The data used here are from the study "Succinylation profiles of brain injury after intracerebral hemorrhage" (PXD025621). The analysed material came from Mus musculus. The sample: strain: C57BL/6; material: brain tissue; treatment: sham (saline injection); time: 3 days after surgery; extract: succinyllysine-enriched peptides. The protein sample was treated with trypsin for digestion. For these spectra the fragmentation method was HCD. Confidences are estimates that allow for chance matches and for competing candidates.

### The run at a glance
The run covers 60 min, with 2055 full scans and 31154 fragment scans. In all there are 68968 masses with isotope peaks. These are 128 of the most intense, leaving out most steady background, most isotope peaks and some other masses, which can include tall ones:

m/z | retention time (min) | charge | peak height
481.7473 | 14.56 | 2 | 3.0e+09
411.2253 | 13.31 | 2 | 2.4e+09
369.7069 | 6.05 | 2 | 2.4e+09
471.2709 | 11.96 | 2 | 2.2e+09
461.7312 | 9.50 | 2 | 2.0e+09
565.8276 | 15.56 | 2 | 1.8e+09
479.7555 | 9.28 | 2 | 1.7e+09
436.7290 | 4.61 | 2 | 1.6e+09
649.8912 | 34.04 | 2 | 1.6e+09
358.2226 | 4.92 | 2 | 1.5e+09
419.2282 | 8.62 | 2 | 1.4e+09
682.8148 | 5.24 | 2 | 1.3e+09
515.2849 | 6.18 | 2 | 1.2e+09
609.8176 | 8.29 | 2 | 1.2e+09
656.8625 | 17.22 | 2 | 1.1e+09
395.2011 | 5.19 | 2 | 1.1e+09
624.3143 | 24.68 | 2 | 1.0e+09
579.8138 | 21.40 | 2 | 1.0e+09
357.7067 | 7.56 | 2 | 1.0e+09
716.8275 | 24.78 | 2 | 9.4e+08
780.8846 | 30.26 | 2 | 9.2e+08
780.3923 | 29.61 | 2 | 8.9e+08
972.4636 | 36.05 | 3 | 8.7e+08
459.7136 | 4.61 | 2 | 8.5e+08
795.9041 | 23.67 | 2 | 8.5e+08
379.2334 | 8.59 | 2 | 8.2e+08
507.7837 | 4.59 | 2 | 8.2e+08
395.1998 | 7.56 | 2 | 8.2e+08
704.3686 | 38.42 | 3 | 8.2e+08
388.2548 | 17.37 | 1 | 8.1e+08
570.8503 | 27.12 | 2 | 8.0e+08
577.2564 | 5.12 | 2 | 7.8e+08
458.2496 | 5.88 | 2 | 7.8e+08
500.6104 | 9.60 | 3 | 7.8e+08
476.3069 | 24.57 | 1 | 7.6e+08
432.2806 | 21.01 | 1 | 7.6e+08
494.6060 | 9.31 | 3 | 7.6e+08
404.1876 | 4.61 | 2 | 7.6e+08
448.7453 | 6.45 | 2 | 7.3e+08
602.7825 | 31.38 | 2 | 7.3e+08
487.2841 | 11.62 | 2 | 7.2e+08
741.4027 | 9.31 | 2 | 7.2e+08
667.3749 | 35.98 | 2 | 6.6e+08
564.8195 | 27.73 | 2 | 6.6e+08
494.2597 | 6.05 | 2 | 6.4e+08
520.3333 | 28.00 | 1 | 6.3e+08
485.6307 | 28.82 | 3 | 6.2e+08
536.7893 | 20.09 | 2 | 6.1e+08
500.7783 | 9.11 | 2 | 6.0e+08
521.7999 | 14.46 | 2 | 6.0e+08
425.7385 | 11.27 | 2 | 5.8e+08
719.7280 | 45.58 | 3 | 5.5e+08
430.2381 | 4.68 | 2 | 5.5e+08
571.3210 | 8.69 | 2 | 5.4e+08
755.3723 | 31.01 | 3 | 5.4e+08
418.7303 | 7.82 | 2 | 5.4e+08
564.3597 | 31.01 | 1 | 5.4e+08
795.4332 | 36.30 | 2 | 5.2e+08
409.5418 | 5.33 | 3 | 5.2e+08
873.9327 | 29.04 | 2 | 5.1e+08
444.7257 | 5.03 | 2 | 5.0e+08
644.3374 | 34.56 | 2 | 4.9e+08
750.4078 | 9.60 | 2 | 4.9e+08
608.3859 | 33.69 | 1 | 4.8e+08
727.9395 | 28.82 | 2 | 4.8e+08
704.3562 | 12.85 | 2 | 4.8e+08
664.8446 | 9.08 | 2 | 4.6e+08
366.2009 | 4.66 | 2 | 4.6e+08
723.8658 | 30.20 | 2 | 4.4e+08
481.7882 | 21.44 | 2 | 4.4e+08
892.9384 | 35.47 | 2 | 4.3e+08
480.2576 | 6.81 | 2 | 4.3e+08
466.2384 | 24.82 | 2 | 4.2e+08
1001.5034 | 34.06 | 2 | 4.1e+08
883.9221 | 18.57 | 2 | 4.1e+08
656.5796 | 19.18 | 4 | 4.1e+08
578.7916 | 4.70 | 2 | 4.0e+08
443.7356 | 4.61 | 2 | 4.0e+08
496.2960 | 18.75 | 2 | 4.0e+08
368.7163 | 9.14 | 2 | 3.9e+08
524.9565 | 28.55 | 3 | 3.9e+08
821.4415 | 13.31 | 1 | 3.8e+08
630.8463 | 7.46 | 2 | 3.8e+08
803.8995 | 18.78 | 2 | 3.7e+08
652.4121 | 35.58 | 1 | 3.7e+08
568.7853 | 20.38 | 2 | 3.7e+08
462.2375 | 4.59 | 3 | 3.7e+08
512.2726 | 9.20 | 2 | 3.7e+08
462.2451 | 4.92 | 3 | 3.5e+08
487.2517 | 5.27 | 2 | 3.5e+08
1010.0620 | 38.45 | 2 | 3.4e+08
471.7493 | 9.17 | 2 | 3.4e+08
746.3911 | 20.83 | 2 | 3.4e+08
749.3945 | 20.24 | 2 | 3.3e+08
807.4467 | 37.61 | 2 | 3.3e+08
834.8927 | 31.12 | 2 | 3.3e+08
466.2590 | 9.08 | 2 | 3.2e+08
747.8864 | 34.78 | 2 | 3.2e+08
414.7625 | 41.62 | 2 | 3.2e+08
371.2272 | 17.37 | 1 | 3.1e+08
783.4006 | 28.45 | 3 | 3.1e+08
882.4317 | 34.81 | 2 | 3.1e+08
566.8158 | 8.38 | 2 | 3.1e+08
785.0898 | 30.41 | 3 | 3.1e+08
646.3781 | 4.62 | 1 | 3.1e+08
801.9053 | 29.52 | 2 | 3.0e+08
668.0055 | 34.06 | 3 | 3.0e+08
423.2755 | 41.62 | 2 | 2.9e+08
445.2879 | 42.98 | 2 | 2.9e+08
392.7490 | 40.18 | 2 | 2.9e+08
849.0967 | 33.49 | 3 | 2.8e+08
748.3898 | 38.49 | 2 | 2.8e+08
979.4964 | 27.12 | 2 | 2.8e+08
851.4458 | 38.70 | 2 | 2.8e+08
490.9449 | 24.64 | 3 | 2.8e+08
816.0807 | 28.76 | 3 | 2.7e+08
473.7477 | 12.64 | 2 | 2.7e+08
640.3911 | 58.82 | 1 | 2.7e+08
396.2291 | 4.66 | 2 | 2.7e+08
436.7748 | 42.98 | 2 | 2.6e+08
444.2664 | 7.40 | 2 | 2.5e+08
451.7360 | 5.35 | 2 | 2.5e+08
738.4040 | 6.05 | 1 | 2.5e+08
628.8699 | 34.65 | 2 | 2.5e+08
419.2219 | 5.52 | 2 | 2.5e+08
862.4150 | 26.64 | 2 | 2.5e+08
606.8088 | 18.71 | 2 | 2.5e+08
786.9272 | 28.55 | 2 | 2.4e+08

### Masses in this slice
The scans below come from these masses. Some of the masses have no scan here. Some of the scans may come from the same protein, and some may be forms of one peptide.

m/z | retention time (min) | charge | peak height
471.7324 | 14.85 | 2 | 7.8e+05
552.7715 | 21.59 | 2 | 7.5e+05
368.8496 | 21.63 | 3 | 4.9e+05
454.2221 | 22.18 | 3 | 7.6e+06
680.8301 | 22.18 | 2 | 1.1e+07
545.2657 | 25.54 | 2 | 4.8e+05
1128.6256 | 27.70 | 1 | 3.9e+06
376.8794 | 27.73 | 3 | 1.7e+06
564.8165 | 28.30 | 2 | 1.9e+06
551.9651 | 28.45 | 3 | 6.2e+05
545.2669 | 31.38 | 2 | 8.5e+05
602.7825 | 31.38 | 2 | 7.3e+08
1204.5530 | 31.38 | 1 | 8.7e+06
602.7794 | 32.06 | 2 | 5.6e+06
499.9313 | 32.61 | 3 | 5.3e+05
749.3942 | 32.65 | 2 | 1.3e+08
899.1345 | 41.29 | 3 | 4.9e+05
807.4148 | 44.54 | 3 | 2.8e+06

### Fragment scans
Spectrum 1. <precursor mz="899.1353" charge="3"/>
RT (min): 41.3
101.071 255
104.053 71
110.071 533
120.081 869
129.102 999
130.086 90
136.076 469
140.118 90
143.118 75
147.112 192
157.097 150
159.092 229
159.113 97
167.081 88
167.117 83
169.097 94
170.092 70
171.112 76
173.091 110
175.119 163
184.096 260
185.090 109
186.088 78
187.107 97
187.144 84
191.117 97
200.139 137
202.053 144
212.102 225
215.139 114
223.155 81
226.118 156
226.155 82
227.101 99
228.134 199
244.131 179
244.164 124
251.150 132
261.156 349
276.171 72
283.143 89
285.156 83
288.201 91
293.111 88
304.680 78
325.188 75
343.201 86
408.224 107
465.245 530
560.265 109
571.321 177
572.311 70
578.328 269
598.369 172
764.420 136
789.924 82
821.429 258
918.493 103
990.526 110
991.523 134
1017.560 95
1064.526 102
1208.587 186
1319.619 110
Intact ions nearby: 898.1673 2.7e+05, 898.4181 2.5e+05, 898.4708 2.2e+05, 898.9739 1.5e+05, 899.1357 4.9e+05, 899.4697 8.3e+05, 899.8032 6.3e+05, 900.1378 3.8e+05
Shortlist:
1) FKEK(+100.02)LTAVSVGVQGSGWGWLGFNK - 0.90
2) FK(+100.02)EKLTAVSVGVQGSGWGWLGFNK - 0.10
Fragment assignments (first sequence):
147.112 → y1+
261.156 → y2+
408.224 → y3+
465.245 → y4+
578.328 → y5+
821.429 → y7+
1064.526 → y9+
1208.587 → y11+
276.171 → b2+
918.493 → b7+
1017.560 → b8+
129.102 → y1-H2O+
130.086 → y1-NH3+
244.131 → y2-NH3+
1319.619 → y12-NH3+
285.156 → internal GVQ
101.071 → imm. Q
120.081 → imm. F
159.092 → imm. W

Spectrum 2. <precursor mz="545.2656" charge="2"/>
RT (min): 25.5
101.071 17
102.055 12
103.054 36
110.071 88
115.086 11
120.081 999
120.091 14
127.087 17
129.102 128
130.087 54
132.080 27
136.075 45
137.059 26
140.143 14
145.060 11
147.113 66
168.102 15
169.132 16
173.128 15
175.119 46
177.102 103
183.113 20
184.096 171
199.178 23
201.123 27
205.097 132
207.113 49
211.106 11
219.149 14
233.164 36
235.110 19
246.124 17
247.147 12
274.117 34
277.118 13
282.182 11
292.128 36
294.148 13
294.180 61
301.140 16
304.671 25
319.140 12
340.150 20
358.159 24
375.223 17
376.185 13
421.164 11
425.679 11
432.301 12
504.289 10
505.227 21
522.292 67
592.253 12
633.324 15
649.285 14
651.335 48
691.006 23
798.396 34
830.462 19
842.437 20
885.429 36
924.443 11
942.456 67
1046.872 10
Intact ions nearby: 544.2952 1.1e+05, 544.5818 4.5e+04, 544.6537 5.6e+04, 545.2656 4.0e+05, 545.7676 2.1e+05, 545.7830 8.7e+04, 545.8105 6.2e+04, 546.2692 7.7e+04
Shortlist:
1) FGSFEK(+100.02)FK - 0.90
Fragment assignments:
147.113 → y1+
294.180 → y2+
522.292 → y3+
651.335 → y4+
798.396 → y5+
885.429 → y6+
942.456 → y7+
205.097 → b2+
292.128 → b3+
129.102 → y1-H2O+
130.087 → y1-NH3+
633.324 → y4-H2O+
924.443 → y7-H2O+
274.117 → b3-H2O+
177.102 → a2+
145.060 → internal GS
277.118 → internal FE
340.150 → internal EK(+100.02)-H2O
358.159 → internal EK(+100.02)
376.185 → internal K(+100.02)F
505.227 → internal FEK(+100.02)
102.055 → imm. E
120.081 → imm. F

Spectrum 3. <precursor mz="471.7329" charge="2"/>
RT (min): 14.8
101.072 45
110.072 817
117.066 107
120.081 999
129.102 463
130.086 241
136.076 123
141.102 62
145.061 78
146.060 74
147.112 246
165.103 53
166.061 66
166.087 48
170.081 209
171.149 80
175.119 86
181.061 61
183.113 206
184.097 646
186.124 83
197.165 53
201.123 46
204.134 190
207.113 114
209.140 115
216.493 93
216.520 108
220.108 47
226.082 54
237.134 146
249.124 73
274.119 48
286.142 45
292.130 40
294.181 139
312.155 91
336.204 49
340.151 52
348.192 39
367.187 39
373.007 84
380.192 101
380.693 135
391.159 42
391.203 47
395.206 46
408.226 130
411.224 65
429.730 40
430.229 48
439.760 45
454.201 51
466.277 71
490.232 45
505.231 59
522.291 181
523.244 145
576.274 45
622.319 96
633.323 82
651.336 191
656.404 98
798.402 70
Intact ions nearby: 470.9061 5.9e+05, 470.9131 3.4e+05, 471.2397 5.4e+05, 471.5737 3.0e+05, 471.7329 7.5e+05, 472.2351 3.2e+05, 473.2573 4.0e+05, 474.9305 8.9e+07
Against scan 2, the neutral mass is about 147.07 Da lighter. Shared peaks include that scan's y1+, y2+, y3+, y4+ and y5+. Moved by the same mass: that scan's b3+ to 145.061 (b2+ here).
Shortlist:
1) GSFEK(+100.02)FK - 0.90
Fragment assignments:
147.112 → y1+
294.181 → y2+
522.291 → y3+
651.336 → y4+
798.402 → y5+
145.061 → b2+
292.130 → b3+
129.102 → y1-H2O+
130.086 → y1-NH3+
633.323 → y4-H2O+
274.119 → b3-H2O+
117.066 → a2+
505.231 → internal FEK(+100.02)
120.081 → imm. F

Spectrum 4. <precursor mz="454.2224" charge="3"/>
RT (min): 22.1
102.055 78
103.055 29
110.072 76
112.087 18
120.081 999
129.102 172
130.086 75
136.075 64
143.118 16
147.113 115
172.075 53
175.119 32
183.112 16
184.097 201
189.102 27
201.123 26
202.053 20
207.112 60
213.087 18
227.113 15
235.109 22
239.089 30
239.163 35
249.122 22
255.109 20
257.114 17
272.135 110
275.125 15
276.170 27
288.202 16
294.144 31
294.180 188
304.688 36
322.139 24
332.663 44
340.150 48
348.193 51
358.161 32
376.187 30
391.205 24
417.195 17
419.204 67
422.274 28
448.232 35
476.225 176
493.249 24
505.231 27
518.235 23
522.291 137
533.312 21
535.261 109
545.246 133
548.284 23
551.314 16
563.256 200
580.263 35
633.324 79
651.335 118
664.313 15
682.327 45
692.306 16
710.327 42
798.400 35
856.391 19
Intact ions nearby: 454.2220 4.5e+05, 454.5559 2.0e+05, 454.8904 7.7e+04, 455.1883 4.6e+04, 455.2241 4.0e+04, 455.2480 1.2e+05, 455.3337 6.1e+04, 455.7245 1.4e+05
Relative to scan 2, this peptide measures about 271.13 Da heavier. Recurring here: scan 2's y1+, y2+, y3+, y4+ and y5+. Shifted by that mass: scan 2's b2+ to 476.225 (b4+ here), b3+ to 563.256 (b5+ here).
Shortlist:
1) RDFGSFEK(+100.02)FK - 0.99
Fragment assignments:
147.113 → y1+
294.180 → y2+
522.291 → y3+
651.335 → y4+
798.400 → y5+
272.135 → b2+
419.204 → b3+
476.225 → b4+
563.256 → b5+
710.327 → b6+
129.102 → y1-H2O+
130.086 → y1-NH3+
276.170 → y2-H2O+
633.324 → y4-H2O+
255.109 → b2-NH3+
545.246 → b5-H2O+
692.306 → b6-H2O+
391.205 → a3+
448.232 → a4+
535.261 → a5+
682.327 → a6+
207.112 → internal SF-CO
235.109 → internal SF
340.150 → internal EK(+100.02)-H2O
348.193 → internal K(+100.02)F-CO
358.161 → internal EK(+100.02)
376.187 → internal K(+100.02)F
505.231 → internal FEK(+100.02)
102.055 → imm. E
112.087 → imm. R-NH3
120.081 → imm. F

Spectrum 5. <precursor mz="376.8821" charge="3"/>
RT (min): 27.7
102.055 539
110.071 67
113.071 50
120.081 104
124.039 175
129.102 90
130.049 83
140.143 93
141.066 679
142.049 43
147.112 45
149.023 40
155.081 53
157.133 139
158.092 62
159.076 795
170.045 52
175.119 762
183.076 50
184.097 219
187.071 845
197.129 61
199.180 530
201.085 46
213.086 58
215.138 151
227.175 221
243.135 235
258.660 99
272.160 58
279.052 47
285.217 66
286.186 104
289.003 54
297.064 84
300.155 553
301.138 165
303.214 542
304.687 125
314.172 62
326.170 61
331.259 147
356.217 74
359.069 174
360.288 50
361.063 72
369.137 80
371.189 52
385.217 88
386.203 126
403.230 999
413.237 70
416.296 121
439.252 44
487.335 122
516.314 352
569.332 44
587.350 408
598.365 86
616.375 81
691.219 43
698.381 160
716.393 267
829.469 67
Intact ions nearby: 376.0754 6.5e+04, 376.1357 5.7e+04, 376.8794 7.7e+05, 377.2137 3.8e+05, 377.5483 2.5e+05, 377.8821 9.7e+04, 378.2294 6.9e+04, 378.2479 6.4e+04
Shortlist:
1) GELLEAIK(+100.02)R - 0.90
Fragment assignments:
175.119 → y1+
403.230 → y2+
516.314 → y3+
258.660 → y3++
587.350 → y4+
716.393 → y5+
829.469 → y6+
187.071 → b2+
300.155 → b3+
413.237 → b4+
158.092 → y1-NH3+
385.217 → y2-H2O+
386.203 → y2-NH3+
698.381 → y5-H2O+
159.076 → a2+
272.160 → a3+
183.076 → internal EA-H2O
199.180 → internal LL-CO
201.085 → internal EA
215.138 → internal EL-CO
227.175 → internal LL
243.135 → internal EL
314.172 → internal LEA
356.217 → internal ELL
102.055 → imm. E

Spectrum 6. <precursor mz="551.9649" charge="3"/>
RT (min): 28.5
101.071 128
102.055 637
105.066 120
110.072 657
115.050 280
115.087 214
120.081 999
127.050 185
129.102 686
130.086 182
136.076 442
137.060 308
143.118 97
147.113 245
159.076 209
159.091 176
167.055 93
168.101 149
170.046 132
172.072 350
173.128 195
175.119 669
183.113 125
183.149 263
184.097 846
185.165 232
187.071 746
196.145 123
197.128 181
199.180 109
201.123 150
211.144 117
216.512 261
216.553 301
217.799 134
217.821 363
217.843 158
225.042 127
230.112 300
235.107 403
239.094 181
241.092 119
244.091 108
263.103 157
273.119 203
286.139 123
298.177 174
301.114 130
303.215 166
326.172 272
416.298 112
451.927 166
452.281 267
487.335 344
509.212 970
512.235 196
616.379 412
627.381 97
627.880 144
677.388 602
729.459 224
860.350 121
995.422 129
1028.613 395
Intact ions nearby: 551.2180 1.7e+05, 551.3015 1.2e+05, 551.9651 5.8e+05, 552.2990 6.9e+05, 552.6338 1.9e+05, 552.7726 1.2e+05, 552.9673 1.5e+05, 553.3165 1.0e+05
Shortlist:
1) GGGEPK(+100.02)GELLEAIKR - 0.99
Fragment assignments:
175.119 → y1+
303.215 → y2+
416.298 → y3+
487.335 → y4+
616.379 → y5+
729.459 → y6+
1028.613 → y9+
677.388 → y11++
115.050 → b2+
172.072 → b3+
301.114 → b4+
273.119 → a4+
244.091 → internal GGE
512.235 → internal GEPK(+100.02)
102.055 → imm. E

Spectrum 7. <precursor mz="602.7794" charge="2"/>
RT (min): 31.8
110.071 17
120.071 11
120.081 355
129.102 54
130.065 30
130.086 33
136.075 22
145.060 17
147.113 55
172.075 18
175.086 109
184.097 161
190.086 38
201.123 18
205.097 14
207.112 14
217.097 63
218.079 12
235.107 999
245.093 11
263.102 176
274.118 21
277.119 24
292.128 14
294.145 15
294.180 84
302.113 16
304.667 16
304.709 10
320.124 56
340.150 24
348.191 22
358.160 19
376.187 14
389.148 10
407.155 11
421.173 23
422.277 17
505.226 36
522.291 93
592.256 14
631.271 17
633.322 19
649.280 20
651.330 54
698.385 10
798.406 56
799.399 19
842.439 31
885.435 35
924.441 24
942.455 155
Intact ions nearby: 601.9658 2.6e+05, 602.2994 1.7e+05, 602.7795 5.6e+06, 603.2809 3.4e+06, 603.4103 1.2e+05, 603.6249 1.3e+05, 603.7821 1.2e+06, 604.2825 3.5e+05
Relative to scan 2, this peptide measures about 115.03 Da heavier. Shared peaks include that scan's y1+, y2+, y3+, y4+, y5+, y6+ and y7+. Shifted by that mass: scan 2's b2+ to 320.124 (b3+ here), b3+ to 407.155 (b4+ here).
Shortlist:
1) DFGSFEK(+100.02)FK - 0.99
Fragment assignments:
147.113 → y1+
294.180 → y2+
522.291 → y3+
651.330 → y4+
798.406 → y5+
885.435 → y6+
942.455 → y7+
263.102 → b2+
320.124 → b3+
407.155 → b4+
129.102 → y1-H2O+
130.086 → y1-NH3+
633.322 → y4-H2O+
924.441 → y7-H2O+
245.093 → b2-H2O+
302.113 → b3-H2O+
389.148 → b4-H2O+
235.107 → a2+
292.128 → a3+
145.060 → internal GS
205.097 → internal FG
277.119 → internal FE
340.150 → internal EK(+100.02)-H2O
348.191 → internal K(+100.02)F-CO
358.160 → internal EK(+100.02)
376.187 → internal K(+100.02)F
421.173 → internal GSFE
505.226 → internal FEK(+100.02)
592.256 → internal SFEK(+100.02)
120.081 → imm. F

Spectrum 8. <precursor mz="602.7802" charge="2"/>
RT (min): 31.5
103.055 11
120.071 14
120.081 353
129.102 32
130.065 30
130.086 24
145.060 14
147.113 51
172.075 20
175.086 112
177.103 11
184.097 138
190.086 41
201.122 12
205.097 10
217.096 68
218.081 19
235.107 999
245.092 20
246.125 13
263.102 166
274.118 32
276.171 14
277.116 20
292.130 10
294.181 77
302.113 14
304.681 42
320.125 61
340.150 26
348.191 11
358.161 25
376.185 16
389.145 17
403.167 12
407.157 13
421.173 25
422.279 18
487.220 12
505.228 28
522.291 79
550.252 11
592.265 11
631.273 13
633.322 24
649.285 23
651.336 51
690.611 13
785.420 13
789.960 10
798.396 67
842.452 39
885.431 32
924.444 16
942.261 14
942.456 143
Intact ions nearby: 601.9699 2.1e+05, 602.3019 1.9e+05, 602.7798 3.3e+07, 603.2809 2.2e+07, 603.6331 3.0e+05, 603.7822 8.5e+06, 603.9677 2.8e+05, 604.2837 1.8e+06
The same precursor as scan 7 and at about the same time. The peaks in common include scan 7's b4+, y1+, y2+, y3+, y4+, y5+, y6+ and y7+.
Shortlist:
1) DFGSFEK(+100.02)FK - 0.99
Fragment assignments:
147.113 → y1+
294.181 → y2+
522.291 → y3+
651.336 → y4+
798.396 → y5+
885.431 → y6+
942.456 → y7+
263.102 → b2+
320.125 → b3+
407.157 → b4+
129.102 → y1-H2O+
130.086 → y1-NH3+
276.171 → y2-H2O+
633.322 → y4-H2O+
924.444 → y7-H2O+
245.092 → b2-H2O+
302.113 → b3-H2O+
389.145 → b4-H2O+
235.107 → a2+
292.130 → a3+
145.060 → internal GS
177.103 → internal FG-CO
205.097 → internal FG
277.116 → internal FE
340.150 → internal EK(+100.02)-H2O
348.191 → internal K(+100.02)F-CO
358.161 → internal EK(+100.02)
376.185 → internal K(+100.02)F
421.173 → internal GSFE
487.220 → internal FEK(+100.02)-H2O
505.228 → internal FEK(+100.02)
592.265 → internal SFEK(+100.02)
120.081 → imm. F

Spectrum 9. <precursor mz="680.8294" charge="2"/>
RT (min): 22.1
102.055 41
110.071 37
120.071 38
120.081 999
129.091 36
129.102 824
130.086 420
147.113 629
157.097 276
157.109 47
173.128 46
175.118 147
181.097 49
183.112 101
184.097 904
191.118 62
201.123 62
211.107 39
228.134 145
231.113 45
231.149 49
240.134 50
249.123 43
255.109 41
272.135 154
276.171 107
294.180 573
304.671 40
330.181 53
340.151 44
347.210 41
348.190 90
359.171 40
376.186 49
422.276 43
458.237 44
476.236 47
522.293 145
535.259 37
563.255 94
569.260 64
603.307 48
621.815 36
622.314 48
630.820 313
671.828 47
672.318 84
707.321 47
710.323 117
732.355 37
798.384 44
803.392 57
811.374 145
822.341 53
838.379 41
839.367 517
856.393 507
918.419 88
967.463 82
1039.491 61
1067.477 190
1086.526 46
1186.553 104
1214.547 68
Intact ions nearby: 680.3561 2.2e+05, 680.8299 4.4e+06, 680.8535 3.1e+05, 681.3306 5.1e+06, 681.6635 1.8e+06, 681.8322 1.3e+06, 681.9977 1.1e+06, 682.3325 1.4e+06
Same neutral mass as scan 4, at another charge and at about the same time. Shared peaks include that scan's b2+, b5+, b6+, y1+, y2+ and y3+.
Shortlist:
1) RDFGSFEK(+100.02)FK - 0.99
Fragment assignments:
147.113 → y1+
294.180 → y2+
522.293 → y3+
272.135 → b2+
563.255 → b5+
710.323 → b6+
839.367 → b7+
1067.477 → b8+
1214.547 → b9+
129.102 → y1-H2O+
130.086 → y1-NH3+
276.171 → y2-H2O+
255.109 → b2-NH3+
822.341 → b7-NH3+
535.259 → a5+
811.374 → a7+
1186.553 → a9+
671.828 → parent-H2O++
672.318 → parent-NH3++
348.190 → internal K(+100.02)F-CO
376.186 → internal K(+100.02)F
102.055 → imm. E
120.081 → imm. F

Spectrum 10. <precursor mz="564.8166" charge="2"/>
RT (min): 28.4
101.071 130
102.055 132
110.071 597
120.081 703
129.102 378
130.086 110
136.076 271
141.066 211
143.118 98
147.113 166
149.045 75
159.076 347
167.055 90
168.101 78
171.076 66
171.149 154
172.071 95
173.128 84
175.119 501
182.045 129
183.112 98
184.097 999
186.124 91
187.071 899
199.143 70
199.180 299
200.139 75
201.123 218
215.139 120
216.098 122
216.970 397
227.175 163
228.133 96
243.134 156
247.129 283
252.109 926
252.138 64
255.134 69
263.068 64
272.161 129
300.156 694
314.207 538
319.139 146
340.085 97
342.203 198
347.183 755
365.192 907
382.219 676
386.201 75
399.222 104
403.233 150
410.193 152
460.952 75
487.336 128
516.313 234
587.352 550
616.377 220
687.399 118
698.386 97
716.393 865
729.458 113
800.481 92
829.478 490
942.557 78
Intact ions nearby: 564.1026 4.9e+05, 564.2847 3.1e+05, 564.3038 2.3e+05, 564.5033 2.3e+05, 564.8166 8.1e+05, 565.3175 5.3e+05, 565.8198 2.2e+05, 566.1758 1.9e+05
The same neutral mass as scan 5, in a different charge state. Recurring here: scan 5's b2+, b3+, y1+, y2+, y3+, y4+, y5+ and y6+.
Shortlist:
1) GELLEAIK(+100.02)R - 0.99
Fragment assignments:
175.119 → y1+
403.233 → y2+
516.313 → y3+
587.352 → y4+
716.393 → y5+
829.478 → y6+
942.557 → y7+
187.071 → b2+
300.156 → b3+
386.201 → y2-NH3+
698.386 → y5-H2O+
159.076 → a2+
272.161 → a3+
102.055 → imm. E

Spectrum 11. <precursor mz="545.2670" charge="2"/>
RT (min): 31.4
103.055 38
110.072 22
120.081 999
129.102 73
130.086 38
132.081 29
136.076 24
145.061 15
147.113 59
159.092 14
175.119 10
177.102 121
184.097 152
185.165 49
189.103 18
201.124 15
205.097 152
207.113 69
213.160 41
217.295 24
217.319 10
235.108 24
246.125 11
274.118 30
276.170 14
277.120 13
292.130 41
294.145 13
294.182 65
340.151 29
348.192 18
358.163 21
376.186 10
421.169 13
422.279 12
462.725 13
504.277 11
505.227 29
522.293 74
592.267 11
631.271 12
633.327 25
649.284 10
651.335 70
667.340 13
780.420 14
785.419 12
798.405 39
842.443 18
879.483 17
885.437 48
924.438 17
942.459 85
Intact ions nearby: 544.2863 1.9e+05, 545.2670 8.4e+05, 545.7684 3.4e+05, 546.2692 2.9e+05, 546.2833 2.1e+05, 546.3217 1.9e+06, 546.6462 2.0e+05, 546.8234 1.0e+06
Same precursor as scan 2, but 6 min later. The peaks in common include scan 2's b3+, y1+, y2+, y3+, y4+, y5+, y6+ and y7+.
Shortlist:
1) FGSFEK(+100.02)FK - 0.90
Fragment assignments:
147.113 → y1+
294.182 → y2+
522.293 → y3+
651.335 → y4+
798.405 → y5+
885.437 → y6+
942.459 → y7+
205.097 → b2+
292.130 → b3+
129.102 → y1-H2O+
130.086 → y1-NH3+
276.170 → y2-H2O+
633.327 → y4-H2O+
462.725 → y7-H2O++
274.118 → b3-H2O+
177.102 → a2+
145.061 → internal GS
207.113 → internal SF-CO
235.108 → internal SF
277.120 → internal FE
340.151 → internal EK(+100.02)-H2O
348.192 → internal K(+100.02)F-CO
358.163 → internal EK(+100.02)
376.186 → internal K(+100.02)F
421.169 → internal GSFE
505.227 → internal FEK(+100.02)
120.081 → imm. F

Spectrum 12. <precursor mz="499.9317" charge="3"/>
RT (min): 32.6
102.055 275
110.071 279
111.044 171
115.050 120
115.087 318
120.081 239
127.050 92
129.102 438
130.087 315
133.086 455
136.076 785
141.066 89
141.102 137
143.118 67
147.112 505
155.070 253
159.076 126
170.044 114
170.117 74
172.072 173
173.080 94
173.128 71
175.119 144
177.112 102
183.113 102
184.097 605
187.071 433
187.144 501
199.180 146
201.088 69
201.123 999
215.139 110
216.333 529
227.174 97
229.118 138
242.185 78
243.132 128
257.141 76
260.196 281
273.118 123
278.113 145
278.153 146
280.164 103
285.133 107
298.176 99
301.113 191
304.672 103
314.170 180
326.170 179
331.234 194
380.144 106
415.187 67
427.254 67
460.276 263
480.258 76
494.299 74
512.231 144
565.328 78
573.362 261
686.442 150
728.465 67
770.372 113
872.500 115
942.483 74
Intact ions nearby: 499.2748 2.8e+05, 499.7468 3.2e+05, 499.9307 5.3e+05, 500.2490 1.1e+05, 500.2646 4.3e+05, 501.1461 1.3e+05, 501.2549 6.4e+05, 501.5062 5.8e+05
Relative to scan 6, the neutral mass is about 156.10 Da lighter. The peaks in common include that scan's b2+, b3+ and b4+. Shifted by that mass: that scan's y2+ to 147.112 (y1+ here), y3+ to 260.196 (y2+ here), y4+ to 331.234 (y3+ here), y5+ to 460.276 (y4+ here), y6+ to 573.362 (y5+ here).
Shortlist:
1) GGGEPK(+100.02)GELLEAIK - 0.99
Fragment assignments:
147.112 → y1+
260.196 → y2+
331.234 → y3+
460.276 → y4+
573.362 → y5+
686.442 → y6+
872.500 → y8+
115.050 → b2+
172.072 → b3+
301.113 → b4+
129.102 → y1-H2O+
130.087 → y1-NH3+
242.185 → y2-H2O+
273.118 → a4+
102.055 → imm. E

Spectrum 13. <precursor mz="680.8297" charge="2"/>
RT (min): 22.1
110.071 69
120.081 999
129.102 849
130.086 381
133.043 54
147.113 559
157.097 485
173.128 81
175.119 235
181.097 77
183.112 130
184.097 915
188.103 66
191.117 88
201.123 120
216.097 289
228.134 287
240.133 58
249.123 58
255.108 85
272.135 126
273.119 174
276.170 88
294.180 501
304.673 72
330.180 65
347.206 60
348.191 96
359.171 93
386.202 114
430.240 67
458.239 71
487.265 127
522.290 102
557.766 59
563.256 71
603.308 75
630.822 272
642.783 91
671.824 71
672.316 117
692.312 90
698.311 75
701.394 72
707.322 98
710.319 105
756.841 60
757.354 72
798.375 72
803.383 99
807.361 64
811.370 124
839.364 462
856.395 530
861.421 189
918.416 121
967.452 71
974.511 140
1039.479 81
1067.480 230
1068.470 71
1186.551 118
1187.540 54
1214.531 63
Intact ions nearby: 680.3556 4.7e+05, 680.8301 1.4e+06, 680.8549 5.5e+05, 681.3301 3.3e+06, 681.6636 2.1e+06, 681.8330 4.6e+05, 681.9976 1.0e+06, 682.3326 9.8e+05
The same neutral mass as scan 4, at another charge and at about the same time. Shared peaks include scan 4's b2+, b5+, b6+, y1+, y2+ and y3+.
Shortlist:
1) RDFGSFEK(+100.02)FK - 0.99
Fragment assignments:
147.113 → y1+
294.180 → y2+
522.290 → y3+
272.135 → b2+
563.256 → b5+
710.319 → b6+
839.364 → b7+
1067.480 → b8+
1214.531 → b9+
129.102 → y1-H2O+
130.086 → y1-NH3+
276.170 → y2-H2O+
1186.551 → y9-H2O+
255.108 → b2-NH3+
692.312 → b6-H2O+
811.370 → a7+
1039.479 → a8+
671.824 → parent-H2O++
672.316 → parent-NH3++
120.081 → imm. F

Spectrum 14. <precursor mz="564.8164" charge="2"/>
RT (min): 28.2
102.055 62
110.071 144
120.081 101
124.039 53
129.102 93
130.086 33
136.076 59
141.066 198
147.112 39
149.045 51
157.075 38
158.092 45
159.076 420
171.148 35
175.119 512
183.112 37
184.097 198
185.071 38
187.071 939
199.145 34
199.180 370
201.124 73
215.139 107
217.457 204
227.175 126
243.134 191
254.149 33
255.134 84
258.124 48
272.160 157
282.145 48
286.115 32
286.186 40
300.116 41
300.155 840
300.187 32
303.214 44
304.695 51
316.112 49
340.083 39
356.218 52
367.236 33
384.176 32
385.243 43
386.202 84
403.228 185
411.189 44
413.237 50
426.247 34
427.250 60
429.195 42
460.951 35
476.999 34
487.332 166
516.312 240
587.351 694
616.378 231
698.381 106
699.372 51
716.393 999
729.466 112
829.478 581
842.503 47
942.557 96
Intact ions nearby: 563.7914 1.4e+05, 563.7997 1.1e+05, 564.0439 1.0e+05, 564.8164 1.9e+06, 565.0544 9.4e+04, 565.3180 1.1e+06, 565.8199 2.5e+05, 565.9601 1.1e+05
The same precursor as scan 10 and at about the same time. Recurring here: that scan's b3+, y1+, y2+, y3+, y4+, y5+, y6+ and y7+.
Shortlist:
1) GELLEAIK(+100.02)R - 0.99
Fragment assignments:
175.119 → y1+
403.228 → y2+
516.312 → y3+
587.351 → y4+
716.393 → y5+
829.478 → y6+
942.557 → y7+
187.071 → b2+
300.155 → b3+
413.237 → b4+
158.092 → y1-NH3+
386.202 → y2-NH3+
698.381 → y5-H2O+
699.372 → y5-NH3+
282.145 → b3-H2O+
159.076 → a2+
272.160 → a3+
385.243 → a4+
199.180 → internal LL-CO
215.139 → internal EL-CO
227.175 → internal LL
243.134 → internal EL
356.218 → internal ELL
102.055 → imm. E

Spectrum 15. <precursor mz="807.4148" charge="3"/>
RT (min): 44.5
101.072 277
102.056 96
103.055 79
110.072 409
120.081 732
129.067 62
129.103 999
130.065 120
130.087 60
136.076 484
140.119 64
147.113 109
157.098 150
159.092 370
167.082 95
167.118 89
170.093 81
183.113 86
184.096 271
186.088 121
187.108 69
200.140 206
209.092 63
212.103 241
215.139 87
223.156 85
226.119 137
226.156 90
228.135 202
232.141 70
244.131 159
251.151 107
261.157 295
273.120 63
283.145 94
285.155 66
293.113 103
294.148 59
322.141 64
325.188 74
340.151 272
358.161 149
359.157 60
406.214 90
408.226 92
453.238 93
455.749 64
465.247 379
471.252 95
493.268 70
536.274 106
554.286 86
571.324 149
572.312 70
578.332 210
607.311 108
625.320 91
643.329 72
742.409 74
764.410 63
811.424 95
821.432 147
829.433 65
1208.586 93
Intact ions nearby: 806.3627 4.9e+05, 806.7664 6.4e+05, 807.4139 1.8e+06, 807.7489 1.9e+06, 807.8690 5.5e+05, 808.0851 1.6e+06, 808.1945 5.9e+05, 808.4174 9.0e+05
Against scan 1, the neutral mass is about 275.16 Da lighter. Shared peaks include that scan's y1+, y2+, y3+, y4+, y5+, y7+ and y11+. Shifted by that mass: that scan's b7+ to 643.329 (b5+ here).
Shortlist:
1) EK(+100.02)LTAVSVGVQGSGWGWLGFNK - 0.99
Fragment assignments:
147.113 → y1+
261.157 → y2+
408.226 → y3+
465.247 → y4+
578.332 → y5+
764.410 → y6+
821.432 → y7+
1208.586 → y11+
358.161 → b2+
471.252 → b3+
643.329 → b5+
829.433 → b7+
493.268 → b9++
129.103 → y1-H2O+
130.087 → y1-NH3+
244.131 → y2-NH3+
340.151 → b2-H2O+
453.238 → b3-H2O+
554.286 → b4-H2O+
625.320 → b5-H2O+
811.424 → b7-H2O+
406.214 → b7-H2O++
455.749 → b8-H2O++
102.056 → a1+
157.098 → internal VG
186.088 → internal QG
187.108 → internal VS
200.140 → internal VQ-CO
215.139 → internal LT
228.135 → internal VQ
273.120 → internal QGS
285.155 → internal GVQ
101.072 → imm. Q
120.081 → imm. F
159.092 → imm. W

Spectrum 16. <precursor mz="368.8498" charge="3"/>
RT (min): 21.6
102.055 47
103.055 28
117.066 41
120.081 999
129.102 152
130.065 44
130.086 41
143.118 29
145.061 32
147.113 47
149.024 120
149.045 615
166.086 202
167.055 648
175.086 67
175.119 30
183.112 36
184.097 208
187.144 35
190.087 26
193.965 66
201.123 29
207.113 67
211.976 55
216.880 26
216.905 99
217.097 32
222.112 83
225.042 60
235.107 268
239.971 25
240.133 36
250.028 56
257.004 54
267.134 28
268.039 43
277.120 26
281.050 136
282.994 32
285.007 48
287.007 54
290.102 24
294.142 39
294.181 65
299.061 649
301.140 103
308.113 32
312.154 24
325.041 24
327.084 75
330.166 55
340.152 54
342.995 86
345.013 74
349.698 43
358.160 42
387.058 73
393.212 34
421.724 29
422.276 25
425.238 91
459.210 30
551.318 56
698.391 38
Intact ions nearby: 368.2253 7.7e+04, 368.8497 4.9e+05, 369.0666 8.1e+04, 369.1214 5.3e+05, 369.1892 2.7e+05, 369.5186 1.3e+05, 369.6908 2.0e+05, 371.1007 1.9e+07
Compared with scan 7, this peptide measures about 100.02 Da lighter. The peaks in common include scan 7's y1+ and y2+. Moved by the same mass: scan 7's y3+ to 422.276, y4+ to 551.318, y5+ to 698.391.
Shortlist:
1) DFGSFEKFK - 0.99
Fragment assignments:
147.113 → y1+
294.181 → y2+
422.276 → y3+
551.318 → y4+
698.391 → y5+
349.698 → y5++
393.212 → y6++
421.724 → y7++
129.102 → y1-H2O+
130.086 → y1-NH3+
235.107 → a2+
102.055 → imm. E
120.081 → imm. F

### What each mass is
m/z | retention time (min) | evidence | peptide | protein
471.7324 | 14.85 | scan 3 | GSFEK(+100.02)FK | Sod2
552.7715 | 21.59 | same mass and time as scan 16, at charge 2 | DFGSFEKFK | Sod2
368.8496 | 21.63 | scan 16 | DFGSFEKFK | Sod2
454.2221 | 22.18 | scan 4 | RDFGSFEK(+100.02)FK | Sod2
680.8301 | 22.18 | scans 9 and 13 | RDFGSFEK(+100.02)FK | Sod2
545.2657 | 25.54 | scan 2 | FGSFEK(+100.02)FK | Sod2
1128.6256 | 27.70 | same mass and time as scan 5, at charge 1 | GELLEAIK(+100.02)R | Sod2
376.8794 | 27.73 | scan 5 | GELLEAIK(+100.02)R | Sod2
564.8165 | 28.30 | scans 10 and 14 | GELLEAIK(+100.02)R | Sod2
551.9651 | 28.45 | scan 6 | GGGEPK(+100.02)GELLEAIKR | Sod2
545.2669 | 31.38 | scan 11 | FGSFEK(+100.02)FK | Sod2
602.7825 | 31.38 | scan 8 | DFGSFEK(+100.02)FK | Sod2
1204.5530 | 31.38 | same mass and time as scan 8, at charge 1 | DFGSFEK(+100.02)FK | Sod2
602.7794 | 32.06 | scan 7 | DFGSFEK(+100.02)FK | Sod2
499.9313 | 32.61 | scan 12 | GGGEPK(+100.02)GELLEAIK | Sod2
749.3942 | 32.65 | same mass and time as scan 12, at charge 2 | GGGEPK(+100.02)GELLEAIK | Sod2
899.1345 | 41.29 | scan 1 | FKEK(+100.02)LTAVSVGVQGSGWGWLGFNK (site uncertain) | Sod2
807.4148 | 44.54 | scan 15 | EK(+100.02)LTAVSVGVQGSGWGWLGFNK | Sod2

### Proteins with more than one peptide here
- Scans 1, 2, 3, 4, 5, 6, 7, 8, 9, 10, 11, 12, 13, 14, 15 and 16: 9 peptides of Superoxide dismutase [Mn], mitochondrial (Sod2, P09671). These scans cover residues 109-154 of its 222 residues.